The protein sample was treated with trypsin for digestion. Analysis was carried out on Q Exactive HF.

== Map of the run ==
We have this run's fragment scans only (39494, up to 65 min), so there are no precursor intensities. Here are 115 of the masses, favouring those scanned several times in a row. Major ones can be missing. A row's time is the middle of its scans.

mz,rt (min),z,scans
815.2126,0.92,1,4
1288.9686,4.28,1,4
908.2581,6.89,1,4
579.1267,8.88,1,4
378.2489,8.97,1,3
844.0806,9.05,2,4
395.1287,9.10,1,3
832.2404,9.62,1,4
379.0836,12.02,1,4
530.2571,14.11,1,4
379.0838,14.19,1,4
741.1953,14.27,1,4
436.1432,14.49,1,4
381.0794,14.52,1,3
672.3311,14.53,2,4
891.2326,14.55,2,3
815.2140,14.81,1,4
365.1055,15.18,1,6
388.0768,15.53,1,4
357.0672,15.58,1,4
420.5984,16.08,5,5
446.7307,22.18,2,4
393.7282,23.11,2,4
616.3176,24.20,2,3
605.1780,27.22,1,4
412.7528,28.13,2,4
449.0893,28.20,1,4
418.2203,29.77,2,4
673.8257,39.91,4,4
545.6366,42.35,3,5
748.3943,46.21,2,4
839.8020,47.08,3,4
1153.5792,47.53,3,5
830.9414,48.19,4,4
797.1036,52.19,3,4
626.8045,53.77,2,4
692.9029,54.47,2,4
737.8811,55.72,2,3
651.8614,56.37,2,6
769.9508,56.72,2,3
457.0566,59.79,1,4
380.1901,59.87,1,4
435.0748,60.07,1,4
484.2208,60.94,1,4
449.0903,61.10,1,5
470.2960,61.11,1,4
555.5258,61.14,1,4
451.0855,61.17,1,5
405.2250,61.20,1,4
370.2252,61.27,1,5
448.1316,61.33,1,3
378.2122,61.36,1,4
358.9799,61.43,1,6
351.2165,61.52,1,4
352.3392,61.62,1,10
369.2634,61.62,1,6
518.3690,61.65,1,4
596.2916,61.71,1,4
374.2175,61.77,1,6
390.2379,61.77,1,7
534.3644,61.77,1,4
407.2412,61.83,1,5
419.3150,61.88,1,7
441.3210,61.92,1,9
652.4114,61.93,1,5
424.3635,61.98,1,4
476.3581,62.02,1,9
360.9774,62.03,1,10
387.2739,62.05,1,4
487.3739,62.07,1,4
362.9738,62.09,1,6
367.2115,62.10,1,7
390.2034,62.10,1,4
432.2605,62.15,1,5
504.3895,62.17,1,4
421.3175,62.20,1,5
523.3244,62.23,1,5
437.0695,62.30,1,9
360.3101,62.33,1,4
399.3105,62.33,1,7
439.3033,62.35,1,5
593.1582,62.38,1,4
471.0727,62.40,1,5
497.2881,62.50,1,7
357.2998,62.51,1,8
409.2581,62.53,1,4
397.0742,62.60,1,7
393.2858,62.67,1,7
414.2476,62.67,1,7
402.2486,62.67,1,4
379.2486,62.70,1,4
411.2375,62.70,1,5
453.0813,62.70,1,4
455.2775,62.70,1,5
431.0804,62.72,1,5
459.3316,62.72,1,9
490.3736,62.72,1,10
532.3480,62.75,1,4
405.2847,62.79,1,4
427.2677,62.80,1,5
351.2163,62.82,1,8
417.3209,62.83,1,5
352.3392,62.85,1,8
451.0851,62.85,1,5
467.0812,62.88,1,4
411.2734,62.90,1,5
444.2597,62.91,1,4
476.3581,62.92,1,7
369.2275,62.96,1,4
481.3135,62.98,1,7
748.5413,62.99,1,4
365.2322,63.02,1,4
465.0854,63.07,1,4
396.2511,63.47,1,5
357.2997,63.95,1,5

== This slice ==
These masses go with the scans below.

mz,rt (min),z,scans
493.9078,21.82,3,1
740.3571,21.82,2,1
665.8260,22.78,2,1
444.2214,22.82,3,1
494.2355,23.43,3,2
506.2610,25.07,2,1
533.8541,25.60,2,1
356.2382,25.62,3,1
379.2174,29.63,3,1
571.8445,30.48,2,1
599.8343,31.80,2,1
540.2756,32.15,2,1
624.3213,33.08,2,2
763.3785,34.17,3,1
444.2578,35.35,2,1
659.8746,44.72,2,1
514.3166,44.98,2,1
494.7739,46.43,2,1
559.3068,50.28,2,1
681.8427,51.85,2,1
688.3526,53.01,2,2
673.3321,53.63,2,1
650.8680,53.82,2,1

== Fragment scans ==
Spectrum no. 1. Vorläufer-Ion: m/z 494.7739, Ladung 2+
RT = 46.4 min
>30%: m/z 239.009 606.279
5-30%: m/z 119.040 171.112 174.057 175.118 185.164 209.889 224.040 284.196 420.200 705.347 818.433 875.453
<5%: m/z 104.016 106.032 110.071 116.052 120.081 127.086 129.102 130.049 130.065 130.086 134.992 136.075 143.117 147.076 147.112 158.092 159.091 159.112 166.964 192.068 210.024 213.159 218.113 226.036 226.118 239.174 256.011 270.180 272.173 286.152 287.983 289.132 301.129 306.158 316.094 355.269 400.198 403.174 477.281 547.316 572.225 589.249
Peak annotations:
mz,ion
143.117,a2+
158.092,y1-NH3+
159.091,immonium W
171.112,b2+
175.118,y1+
185.164,internal LV-CO
213.159,internal LV
270.180,internal GLV
284.196,b3+
286.152,internal VW
289.132,y2-NH3+
301.129,internal WN
306.158,y2+
400.198,internal VWN
403.174,y3-NH3+
420.200,y3+
589.249,y4-NH3+
606.279,y4+
705.347,y5+
818.433,y6+
875.453,y7+
Peptide matches: {"LGLVWNMR": "confident"}

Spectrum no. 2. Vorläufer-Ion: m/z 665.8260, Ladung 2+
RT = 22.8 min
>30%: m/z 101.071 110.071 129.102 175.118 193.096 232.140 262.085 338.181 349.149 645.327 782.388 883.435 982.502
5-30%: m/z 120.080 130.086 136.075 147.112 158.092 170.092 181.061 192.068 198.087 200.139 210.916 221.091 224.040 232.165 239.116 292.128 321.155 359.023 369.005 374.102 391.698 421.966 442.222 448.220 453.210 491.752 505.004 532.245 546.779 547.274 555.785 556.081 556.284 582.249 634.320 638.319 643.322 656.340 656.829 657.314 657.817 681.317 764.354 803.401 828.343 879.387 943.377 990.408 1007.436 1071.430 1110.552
Peak annotations:
mz,ion
101.071,immonium Q
110.071,immonium H
136.075,immonium Y
158.092,y1-NH3+
175.118,y1+
193.096,a2+
221.091,b2+
232.140,y2+
292.128,internal YQ
321.155,a3+
349.149,b3+
391.698,y7++
442.222,y8++
448.220,b4+
491.752,y9++
532.245,y5+
546.779,y10-H2O++
547.274,y10-NH3++
555.785,y10++
556.284,y10++ iso1
645.327,y6+
657.314,precursor-NH3++
657.817,precursor-NH3++ iso1
782.388,y7+
883.435,y8+
982.502,y9+
1110.552,y10+
Peptide matches: {"GYQVTHLNADGR": "confident"}
Probably mixed in: NM(ox)QDM(ox)VEDYR/2 at m/z 666.76, with b2+ 262.085, y2+ 338.181, y3+ 453.210, y4+ 582.249, y5+ 681.317, y7+ 943.377, y8+ 1071.430

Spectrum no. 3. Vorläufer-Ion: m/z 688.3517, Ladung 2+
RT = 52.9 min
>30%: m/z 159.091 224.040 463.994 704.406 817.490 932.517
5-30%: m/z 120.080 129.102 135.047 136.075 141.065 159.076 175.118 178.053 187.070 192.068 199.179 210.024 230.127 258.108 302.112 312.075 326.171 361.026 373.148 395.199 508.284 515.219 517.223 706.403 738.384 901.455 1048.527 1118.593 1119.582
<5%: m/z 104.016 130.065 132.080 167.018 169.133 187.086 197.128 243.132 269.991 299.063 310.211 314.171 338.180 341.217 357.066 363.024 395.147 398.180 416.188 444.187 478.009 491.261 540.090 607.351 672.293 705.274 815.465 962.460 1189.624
Peak annotations:
mz,ion
136.075,immonium Y
159.076,a2+
159.091,immonium W
169.133,internal PV-CO
175.118,y1+
187.070,b2+
197.128,internal PV
258.108,b3+
302.112,internal WD
310.211,internal LPV
326.171,internal DLP
338.180,y2+
373.148,internal AWD
395.199,y3+
416.188,a4+
444.187,b4+
491.261,y4-NH3+
508.284,y4+
607.351,y5+
672.293,b6+
704.406,y6+
817.490,y7+
932.517,y8+
1118.593,y9+
1189.624,y10+
Peptide matches: {"GEAWDLPVLGYR": "confident"}

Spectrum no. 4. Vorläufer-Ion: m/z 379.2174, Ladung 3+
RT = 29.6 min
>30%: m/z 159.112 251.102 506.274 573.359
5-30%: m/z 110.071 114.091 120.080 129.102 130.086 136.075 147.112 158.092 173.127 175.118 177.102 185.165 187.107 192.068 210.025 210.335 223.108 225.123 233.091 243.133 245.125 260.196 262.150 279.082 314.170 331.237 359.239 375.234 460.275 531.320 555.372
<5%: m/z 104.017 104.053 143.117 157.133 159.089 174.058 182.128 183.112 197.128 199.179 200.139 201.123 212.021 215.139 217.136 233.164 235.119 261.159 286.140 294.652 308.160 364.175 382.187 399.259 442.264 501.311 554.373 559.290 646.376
Peak annotations:
mz,ion
110.071,immonium H
120.080,immonium F
129.102,y1-H2O+
130.086,y1-NH3+
147.112,y1+
260.196,y2+
382.187,b7++
Peptide matches: {"GGHHNLFLLK": "possible", "LEKSFAVDVK": "unlikely"}

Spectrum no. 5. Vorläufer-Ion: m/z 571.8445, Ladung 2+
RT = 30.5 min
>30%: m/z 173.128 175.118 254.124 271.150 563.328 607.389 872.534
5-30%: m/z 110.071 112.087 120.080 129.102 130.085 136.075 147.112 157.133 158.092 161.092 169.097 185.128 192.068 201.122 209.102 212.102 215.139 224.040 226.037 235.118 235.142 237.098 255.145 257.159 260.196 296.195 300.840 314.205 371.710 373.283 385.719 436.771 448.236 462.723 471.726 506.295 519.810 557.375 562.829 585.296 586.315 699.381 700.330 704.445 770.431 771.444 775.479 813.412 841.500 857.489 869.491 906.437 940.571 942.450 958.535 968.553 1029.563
Peak annotations:
mz,ion
112.087,immonium R-NH3
120.080,immonium F
158.092,y1-NH3+
169.097,internal PA
175.118,y1+
254.124,b2-NH3+
257.159,y2-NH3+
271.150,b2+
385.719,b7++
436.771,y8++
557.375,y5+
562.829,precursor-H2O++
563.328,precursor-NH3++
586.315,b5+
699.381,b6+
704.445,y6+
770.431,b7+
775.479,y7+
841.500,a8+
869.491,b8+
872.534,y8+
940.571,a9+
968.553,b9+
Peptide matches: {"NRPAFIAVVR": "confident"}
Probably mixed in: IATSYPHLLK/2 at m/z 571.83, with y1+ 147.112, b2+ 185.128, y2+ 260.196, y5+ 607.389, y7+ 857.489, y8+ 958.535, y9+ 1029.563

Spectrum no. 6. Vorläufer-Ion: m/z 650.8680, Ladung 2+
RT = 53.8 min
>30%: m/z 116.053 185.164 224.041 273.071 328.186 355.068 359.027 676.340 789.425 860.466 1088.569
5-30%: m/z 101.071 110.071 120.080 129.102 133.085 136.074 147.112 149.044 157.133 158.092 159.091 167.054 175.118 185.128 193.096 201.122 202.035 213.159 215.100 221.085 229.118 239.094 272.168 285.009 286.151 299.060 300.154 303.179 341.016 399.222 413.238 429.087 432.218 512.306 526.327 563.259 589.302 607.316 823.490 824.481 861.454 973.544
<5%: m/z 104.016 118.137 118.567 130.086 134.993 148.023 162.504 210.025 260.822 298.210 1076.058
Peak annotations:
mz,ion
101.071,immonium Q
158.092,y1-NH3+
175.118,y1+
185.164,a2+
213.159,b2+
286.151,y2-NH3+
298.210,internal LAL
300.154,internal DLA
303.179,y2+
328.186,b3+
399.222,internal VDLA
413.238,internal DLAL
432.218,y3+
512.306,b5+
563.259,y4+
676.340,y5+
789.425,y6+
860.466,y7+
973.544,y8+
1088.569,y9+
Peptide matches: {"LVDLALLMEQR": "confident"}

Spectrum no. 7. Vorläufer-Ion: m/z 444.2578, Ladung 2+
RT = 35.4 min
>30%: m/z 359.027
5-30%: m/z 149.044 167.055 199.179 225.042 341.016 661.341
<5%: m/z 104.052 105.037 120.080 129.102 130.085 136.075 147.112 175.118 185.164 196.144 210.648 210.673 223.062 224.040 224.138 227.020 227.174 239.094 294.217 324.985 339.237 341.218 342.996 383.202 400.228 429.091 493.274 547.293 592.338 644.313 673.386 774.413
Peak annotations:
mz,ion
120.080,immonium F
175.118,y1+
199.179,a2+
227.174,b2+
341.218,b3+
383.202,y4-NH3+
400.228,y4+
547.293,y5+
644.313,y6-NH3+
661.341,y6+
774.413,y7+
Peptide matches: {"LINFPGAR": "probable"}

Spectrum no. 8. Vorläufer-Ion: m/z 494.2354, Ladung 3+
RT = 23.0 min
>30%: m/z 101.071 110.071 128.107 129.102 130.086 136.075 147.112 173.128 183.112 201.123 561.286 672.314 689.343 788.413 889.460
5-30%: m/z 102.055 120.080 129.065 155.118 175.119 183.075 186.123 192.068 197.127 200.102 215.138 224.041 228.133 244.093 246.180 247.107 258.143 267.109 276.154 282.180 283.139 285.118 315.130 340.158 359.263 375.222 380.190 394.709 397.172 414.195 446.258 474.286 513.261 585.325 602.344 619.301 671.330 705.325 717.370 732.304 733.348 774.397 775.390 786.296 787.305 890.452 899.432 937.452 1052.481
Peak annotations:
mz,ion
101.071,a2+
129.065,b2+
129.102,y1-H2O+
130.086,y1-NH3+
136.075,immonium Y
147.112,y1+
244.093,b3+
246.180,y2+
359.263,y3+
474.286,y4+
585.325,y5-NH3+
602.344,y5+
619.301,y11++
705.325,y13++
717.370,y6+
774.397,y7+
937.452,y8+
1052.481,y9+
Peptide matches: {"AGN(deam)GKDYGDQDLVK": "confident"}

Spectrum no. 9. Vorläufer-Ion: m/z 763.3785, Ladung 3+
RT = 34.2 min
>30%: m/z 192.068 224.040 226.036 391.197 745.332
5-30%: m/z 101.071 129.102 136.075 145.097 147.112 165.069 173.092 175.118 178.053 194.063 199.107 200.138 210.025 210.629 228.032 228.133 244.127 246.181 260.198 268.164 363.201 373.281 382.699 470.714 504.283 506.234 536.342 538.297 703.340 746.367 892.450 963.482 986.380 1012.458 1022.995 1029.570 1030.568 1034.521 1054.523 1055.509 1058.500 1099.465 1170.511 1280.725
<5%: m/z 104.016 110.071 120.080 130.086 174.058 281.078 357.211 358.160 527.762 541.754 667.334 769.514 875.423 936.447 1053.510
Peak annotations:
mz,ion
101.071,immonium Q
136.075,immonium Y
145.097,a2+
173.092,b2+
175.118,y1+
244.127,b3+
382.699,y6++
538.297,y4+
667.334,y5+
875.423,y7-NH3+
892.450,y7+
963.482,y8+
1022.995,y18++
1034.521,y9+
1058.500,y19++
Peptide matches: {"TAAPSRPSWDNAAAQPELSYR": "probable"}

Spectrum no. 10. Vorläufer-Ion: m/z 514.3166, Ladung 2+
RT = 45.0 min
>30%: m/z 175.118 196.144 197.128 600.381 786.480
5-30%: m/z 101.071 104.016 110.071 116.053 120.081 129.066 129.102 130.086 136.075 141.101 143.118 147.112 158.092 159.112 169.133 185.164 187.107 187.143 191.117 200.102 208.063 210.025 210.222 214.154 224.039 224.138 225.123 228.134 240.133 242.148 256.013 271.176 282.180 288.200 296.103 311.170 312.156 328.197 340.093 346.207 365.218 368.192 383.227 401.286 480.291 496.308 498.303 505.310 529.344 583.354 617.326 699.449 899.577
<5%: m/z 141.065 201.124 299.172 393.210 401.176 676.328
Peak annotations:
mz,ion
101.071,a1+
158.092,y1-NH3+
159.112,internal SV-CO
175.118,y1+
187.107,internal SV
200.102,internal AQ
201.124,internal LS
214.154,a2+
224.138,b2-H2O+
225.123,b2-NH3+
242.148,b2+
271.176,y2-NH3+
288.200,y2+
299.172,internal VAQ
311.170,b3-H2O+
312.156,b3-NH3+
401.286,y3+
505.310,precursor-H2O++
529.344,y4+
583.354,y5-NH3+
600.381,y5+
699.449,y6+
786.480,y7+
Peptide matches: {"QLSVAQLLR": "confident"}

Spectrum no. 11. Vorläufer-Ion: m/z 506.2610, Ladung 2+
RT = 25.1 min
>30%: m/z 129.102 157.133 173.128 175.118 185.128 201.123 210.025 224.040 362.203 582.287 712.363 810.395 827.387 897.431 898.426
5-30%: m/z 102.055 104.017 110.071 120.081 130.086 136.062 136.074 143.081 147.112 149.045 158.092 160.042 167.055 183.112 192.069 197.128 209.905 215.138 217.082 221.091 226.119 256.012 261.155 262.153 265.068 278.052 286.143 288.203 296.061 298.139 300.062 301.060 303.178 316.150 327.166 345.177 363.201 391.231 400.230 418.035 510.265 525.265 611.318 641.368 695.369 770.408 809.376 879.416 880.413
Peak annotations:
mz,ion
120.081,immonium F
157.133,a2+
158.092,y1-NH3+
175.118,y1+
185.128,b2+
262.153,y2+
363.201,y3+
510.265,y4+
611.318,y5+
712.363,y6+
809.376,y7-H2O+
827.387,y7+
880.413,y8-H2O+
898.426,y8+
Peptide matches: {"IADTTFTSR": "confident"}
Probably mixed in: LSDLGYTNK/2 at m/z 505.76, with y1+ 147.112, b2+ 201.123, y2+ 261.155, b3+ 316.150, y3+ 362.203, y4+ 525.265, y5+ 582.287, y6+ 695.369, y7+ 810.395, y8+ 897.431

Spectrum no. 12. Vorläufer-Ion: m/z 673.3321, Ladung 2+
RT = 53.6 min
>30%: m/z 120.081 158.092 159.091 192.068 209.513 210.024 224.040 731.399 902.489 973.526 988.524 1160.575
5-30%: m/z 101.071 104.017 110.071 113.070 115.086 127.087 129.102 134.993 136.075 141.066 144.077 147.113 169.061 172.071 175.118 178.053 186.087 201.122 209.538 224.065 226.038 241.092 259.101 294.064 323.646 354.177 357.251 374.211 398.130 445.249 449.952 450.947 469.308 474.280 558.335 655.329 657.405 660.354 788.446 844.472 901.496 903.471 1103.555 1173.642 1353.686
Peak annotations:
mz,ion
158.092,a2+
159.091,immonium W
169.061,b2-NH3+
175.118,y1+
186.087,b2+
474.280,y3+
660.354,y4+
731.399,y5+
844.472,y6+
901.496,y7+
988.524,y8+
1103.555,y9+
1160.575,y10+
Peptide matches: {"NAGDSGLAWWLR": "probable"}

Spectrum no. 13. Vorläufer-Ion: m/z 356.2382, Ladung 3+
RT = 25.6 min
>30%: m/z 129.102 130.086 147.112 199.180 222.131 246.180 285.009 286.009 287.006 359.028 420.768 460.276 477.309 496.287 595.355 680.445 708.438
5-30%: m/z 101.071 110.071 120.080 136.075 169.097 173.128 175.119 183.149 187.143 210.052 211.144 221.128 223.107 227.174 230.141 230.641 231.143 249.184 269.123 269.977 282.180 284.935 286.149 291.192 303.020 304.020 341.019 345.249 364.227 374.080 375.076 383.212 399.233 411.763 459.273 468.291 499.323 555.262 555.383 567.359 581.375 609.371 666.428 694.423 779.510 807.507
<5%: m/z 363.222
Peak annotations:
mz,ion
129.102,y1-H2O+
130.086,y1-NH3+
147.112,y1+
173.128,y3++
199.180,a2+
227.174,b2+
246.180,y2+
345.249,y3+
399.233,internal IER
411.763,y7-H2O++
420.768,y7++
477.309,y8++
496.287,internal IERP
555.383,y5+
581.375,a5+
609.371,b5+
Peptide matches: {"LIERPIVVK": "confident"}

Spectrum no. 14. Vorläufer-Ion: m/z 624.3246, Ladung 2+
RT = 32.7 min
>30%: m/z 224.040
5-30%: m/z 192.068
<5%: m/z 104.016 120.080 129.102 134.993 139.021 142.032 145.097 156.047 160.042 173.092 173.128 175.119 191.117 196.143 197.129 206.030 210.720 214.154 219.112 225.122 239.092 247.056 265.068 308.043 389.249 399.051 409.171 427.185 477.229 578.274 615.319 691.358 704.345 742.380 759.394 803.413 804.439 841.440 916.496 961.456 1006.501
Peak annotations:
mz,ion
129.102,y1-H2O+
214.154,a2+
225.122,b2-NH3+
427.185,b4-NH3+
477.229,y5+
578.274,y6+
615.319,precursor-H2O++
691.358,y7+
804.439,y8+
1006.501,y10+
Peptide matches: {"QLDSIITSGGEK": "probable"}

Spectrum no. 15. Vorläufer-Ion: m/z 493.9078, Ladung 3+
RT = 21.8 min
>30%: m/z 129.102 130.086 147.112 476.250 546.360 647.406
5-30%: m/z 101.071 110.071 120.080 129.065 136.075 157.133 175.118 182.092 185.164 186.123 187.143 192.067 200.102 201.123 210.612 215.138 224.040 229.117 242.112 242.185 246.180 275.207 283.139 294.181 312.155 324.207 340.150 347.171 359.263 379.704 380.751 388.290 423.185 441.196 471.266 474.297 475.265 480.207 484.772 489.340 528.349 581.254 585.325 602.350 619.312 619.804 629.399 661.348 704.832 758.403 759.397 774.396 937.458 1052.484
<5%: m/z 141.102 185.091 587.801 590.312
Compared with scan 8, the neutral mass is about 0.98 Da lighter. Shared peaks include that scan's b2+, y1+, y2+, y3+, y5+, y7+, y8+ and y9+. Moved by the same mass, divided by the ion's charge: scan 8's y13++ to 704.832.
Peak annotations:
mz,ion
101.071,a2+
129.065,b2+
129.102,y1-H2O+
130.086,y1-NH3+
136.075,immonium Y
147.112,y1+
246.180,y2+
359.263,y3+
585.325,y5-NH3+
602.350,y5+
704.832,y13++
774.396,y7+
937.458,y8+
1052.484,y9+
Peptide matches: {"AGNGKDYGDQDLVK": "confident"}

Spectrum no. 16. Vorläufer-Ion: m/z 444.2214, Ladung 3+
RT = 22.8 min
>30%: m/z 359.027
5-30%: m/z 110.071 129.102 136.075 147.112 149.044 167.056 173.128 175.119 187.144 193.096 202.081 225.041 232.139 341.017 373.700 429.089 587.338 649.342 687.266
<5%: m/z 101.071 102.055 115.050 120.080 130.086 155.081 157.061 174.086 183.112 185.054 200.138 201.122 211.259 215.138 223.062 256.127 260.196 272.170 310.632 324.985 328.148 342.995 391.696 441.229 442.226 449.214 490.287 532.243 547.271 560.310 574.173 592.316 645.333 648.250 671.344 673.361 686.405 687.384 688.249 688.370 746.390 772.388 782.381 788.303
The same neutral mass as scan 2, in a different charge state and at about the same time. Shared peaks include scan 2's y1+, y2+, y5+, y6+, y7+, y7++ and y8++.
Peak annotations:
mz,ion
101.071,immonium Q
110.071,immonium H
136.075,immonium Y
174.086,y3++
175.119,y1+
193.096,a2+
232.139,y2+
391.696,y7++
442.226,y8++
532.243,y5+
547.271,y10-NH3++
645.333,y6+
782.381,y7+
Peptide matches: {"GYQVTHLNADGR": "confident"}

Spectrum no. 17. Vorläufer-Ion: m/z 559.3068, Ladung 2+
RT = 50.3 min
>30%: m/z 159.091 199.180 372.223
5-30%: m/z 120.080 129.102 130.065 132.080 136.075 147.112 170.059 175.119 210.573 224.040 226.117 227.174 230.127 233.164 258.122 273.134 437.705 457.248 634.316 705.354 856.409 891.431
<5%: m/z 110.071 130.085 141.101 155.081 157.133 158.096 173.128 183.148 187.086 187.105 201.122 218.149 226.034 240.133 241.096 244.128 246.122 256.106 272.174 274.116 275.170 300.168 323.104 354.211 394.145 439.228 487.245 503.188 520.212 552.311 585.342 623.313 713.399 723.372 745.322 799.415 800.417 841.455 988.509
Peak annotations:
mz,ion
120.080,immonium F
129.102,y1-H2O+
130.085,y1-NH3+
147.112,y1+
155.081,internal PG
159.091,immonium W
199.180,a2+
201.122,y2-NH3+
218.149,y2+
226.117,internal PGA
227.174,b2+
230.127,internal WA-CO
244.128,y5++
258.122,internal WA
272.174,internal LW-CO
275.170,y3+
300.168,internal LW
354.211,y4-H2O+
372.223,y4+
437.705,y8-NH3++
487.245,y5+
634.316,y6+
705.354,y7+
891.431,y8+
Peptide matches: {"LLWAFDPGAK": "confident"}

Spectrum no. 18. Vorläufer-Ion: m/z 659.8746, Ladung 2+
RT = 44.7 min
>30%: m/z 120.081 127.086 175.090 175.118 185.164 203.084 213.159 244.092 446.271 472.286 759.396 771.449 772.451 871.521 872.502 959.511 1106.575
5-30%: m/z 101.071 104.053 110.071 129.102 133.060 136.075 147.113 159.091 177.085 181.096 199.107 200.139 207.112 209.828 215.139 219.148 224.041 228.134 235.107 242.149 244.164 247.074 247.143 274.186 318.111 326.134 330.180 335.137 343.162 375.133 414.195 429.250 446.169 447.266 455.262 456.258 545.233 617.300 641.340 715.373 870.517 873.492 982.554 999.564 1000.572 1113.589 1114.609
Peak annotations:
mz,ion
120.081,immonium F
175.118,y1+
185.164,a2+
213.159,b2+
274.186,y2+
429.250,b4-H2O+
446.271,y4+
759.396,y7+
959.511,y9+
1106.575,y10+
Peptide matches: {"LVFSITPDATVR": "probable"}
Probably mixed in: AMDQVIWPTVR/2 at m/z 658.35, with b2+ 203.084, b3+ 318.111, b4+ 446.169, y4+ 472.286, b5+ 545.233, y6+ 771.449, y7+ 870.517

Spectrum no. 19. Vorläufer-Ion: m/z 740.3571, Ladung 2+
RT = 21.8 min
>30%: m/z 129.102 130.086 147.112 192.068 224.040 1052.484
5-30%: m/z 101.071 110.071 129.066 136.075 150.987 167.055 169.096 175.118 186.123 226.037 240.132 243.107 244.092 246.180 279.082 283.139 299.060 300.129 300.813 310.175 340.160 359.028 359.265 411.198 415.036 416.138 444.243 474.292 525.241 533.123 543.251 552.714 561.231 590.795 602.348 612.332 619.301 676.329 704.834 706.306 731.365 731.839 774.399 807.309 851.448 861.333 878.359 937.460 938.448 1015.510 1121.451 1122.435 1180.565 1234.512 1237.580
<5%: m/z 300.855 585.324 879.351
Same neutral mass as scan 15, at another charge and at about the same time. Shared peaks include that scan's y1+, y2+, y3+, y5+, y7+, y8+, y9+ and y13++.
Peak annotations:
mz,ion
101.071,a2+
129.066,b2+
129.102,y1-H2O+
130.086,y1-NH3+
136.075,immonium Y
147.112,y1+
186.123,internal GK
243.107,b3+
244.092,internal DQ
246.180,y2+
300.129,b4+
359.265,y3+
411.198,b5-NH3+
416.138,internal GDQD
474.292,y4+
525.241,b6-H2O+
543.251,b6+
552.714,b11-NH3++
561.231,b11++
585.324,y5-NH3+
590.795,y10++
602.348,y5+
619.301,y11++
676.329,y12++
704.834,y13++
706.306,b7+
731.839,precursor-NH3++
774.399,y7+
861.333,b9-NH3+
878.359,b9+
937.460,y8+
1052.484,y9+
1121.451,b11+
1180.565,y10+
1234.512,b12+
Peptide matches: {"AGNGKDYGDQDLVK": "confident"}

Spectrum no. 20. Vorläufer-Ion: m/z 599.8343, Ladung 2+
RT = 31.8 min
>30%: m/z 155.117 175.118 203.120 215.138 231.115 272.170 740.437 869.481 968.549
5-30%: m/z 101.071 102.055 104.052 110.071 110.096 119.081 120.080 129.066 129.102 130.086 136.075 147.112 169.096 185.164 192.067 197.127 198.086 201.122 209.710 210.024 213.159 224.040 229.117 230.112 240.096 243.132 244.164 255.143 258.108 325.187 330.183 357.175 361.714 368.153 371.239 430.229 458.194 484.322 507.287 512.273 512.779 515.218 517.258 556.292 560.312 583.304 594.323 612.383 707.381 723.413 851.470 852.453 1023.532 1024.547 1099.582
Peak annotations:
mz,ion
101.071,immonium Q
102.055,immonium E
104.052,immonium M
175.118,y1+
185.164,internal IV-CO
197.127,internal VP
201.122,internal VE-CO
203.120,a2+
213.159,internal IV
229.117,internal VE
230.112,internal EQ-CO
231.115,b2+
240.096,internal EQ-H2O
255.143,y2-NH3+
258.108,internal EQ
272.170,y2+
330.183,b3+
357.175,internal VEQ
371.239,y3+
484.322,y4+
612.383,y5+
723.413,y6-NH3+
740.437,y6+
851.470,y7-H2O+
852.453,y7-NH3+
869.481,y7+
968.549,y8+
1024.547,b9+
1099.582,y9+
Peptide matches: {"VMVEQQIVPR": "confident"}

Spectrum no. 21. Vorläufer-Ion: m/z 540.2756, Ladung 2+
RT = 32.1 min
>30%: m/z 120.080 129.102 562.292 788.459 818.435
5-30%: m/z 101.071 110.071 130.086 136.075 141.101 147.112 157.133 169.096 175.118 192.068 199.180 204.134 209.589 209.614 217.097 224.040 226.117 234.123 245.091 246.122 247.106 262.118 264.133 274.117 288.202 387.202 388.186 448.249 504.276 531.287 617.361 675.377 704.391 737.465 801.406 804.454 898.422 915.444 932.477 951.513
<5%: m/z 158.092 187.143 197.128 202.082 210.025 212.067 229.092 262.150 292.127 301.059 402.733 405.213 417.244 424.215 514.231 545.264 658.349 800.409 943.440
Peak annotations:
mz,ion
120.080,immonium F
158.092,y1-NH3+
175.118,y1+
234.123,a2+
245.091,b2-NH3+
262.118,b2+
288.202,y2+
417.244,y3+
504.276,y4+
617.361,y5+
704.391,y6+
801.406,y7-NH3+
818.435,y7+
915.444,y8-NH3+
932.477,y8+
Peptide matches: {"FNNSLSELR": "confident"}
Probably mixed in: QYLLNSVSR/2 at m/z 540.30, with y2+ 262.150, b2+ 292.127, b3+ 405.213, y4+ 448.249, y5+ 562.292, y6+ 675.377, y7+ 788.459

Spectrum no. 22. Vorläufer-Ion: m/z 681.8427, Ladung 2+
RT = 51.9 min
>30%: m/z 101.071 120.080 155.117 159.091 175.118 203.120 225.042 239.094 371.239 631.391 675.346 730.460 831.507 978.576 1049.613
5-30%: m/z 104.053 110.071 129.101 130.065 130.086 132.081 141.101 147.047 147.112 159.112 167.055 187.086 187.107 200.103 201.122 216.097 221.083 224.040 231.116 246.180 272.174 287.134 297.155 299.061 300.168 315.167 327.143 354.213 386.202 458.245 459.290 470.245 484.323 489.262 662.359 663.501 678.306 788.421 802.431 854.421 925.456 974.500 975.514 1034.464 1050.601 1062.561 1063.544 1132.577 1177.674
Peak annotations:
mz,ion
101.071,immonium Q
104.053,immonium M
129.101,y1-H2O+
130.086,y1-NH3+
147.112,y1+
159.091,immonium W
203.120,a2+
231.116,b2+
246.180,y2+
386.202,y6-NH3++
489.262,y4+
675.346,y5+
788.421,y6+
974.500,y7+
1132.577,y9+
Peptide matches: {"VMGTWLWQDVK": "probable"}

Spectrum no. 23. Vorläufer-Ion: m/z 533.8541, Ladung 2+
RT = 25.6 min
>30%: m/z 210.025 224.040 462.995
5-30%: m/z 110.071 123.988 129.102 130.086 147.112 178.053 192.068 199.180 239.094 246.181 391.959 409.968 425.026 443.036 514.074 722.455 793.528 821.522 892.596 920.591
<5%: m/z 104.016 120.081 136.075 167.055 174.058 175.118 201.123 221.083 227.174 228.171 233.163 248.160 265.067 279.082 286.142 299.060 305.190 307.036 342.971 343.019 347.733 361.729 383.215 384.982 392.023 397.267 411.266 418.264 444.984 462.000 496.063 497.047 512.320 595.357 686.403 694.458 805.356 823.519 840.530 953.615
The same neutral mass as scan 13, at another charge and at about the same time. Recurring here: scan 13's b2+, y1+ and y2+.
Peak annotations:
mz,ion
129.102,y1-H2O+
130.086,y1-NH3+
147.112,y1+
199.180,a2+
227.174,b2+
228.171,y2-H2O+
246.181,y2+
305.190,b5++
347.733,y6-NH3++
361.729,b6++
411.266,b7++
512.320,b4+
694.458,y6-NH3+
722.455,b6+
793.528,a7+
821.522,b7+
840.530,y7+
892.596,a8+
920.591,b8+
953.615,y8+
Peptide matches: {"LIERPIVVK": "confident"}

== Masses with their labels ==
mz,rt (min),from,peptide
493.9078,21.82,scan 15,AGNGKDYGDQDLVK
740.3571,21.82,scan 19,AGNGKDYGDQDLVK
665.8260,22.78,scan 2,GYQVTHLNADGR
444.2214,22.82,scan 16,GYQVTHLNADGR
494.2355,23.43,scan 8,AGN(deam)GKDYGDQDLVK
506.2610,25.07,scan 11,IADTTFTSR
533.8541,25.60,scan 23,LIERPIVVK
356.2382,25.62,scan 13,LIERPIVVK
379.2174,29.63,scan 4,GGHHNLFLLK (only a guess)
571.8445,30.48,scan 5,NRPAFIAVVR
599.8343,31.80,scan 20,VMVEQQIVPR
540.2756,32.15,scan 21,FNNSLSELR
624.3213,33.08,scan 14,QLDSIITSGGEK
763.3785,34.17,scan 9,TAAPSRPSWDNAAAQPELSYR
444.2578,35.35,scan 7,LINFPGAR
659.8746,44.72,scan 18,LVFSITPDATVR
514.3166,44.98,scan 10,QLSVAQLLR
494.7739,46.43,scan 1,LGLVWNMR
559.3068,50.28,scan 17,LLWAFDPGAK
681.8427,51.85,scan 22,VMGTWLWQDVK
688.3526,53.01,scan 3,GEAWDLPVLGYR
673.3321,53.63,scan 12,NAGDSGLAWWLR
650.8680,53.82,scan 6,LVDLALLMEQR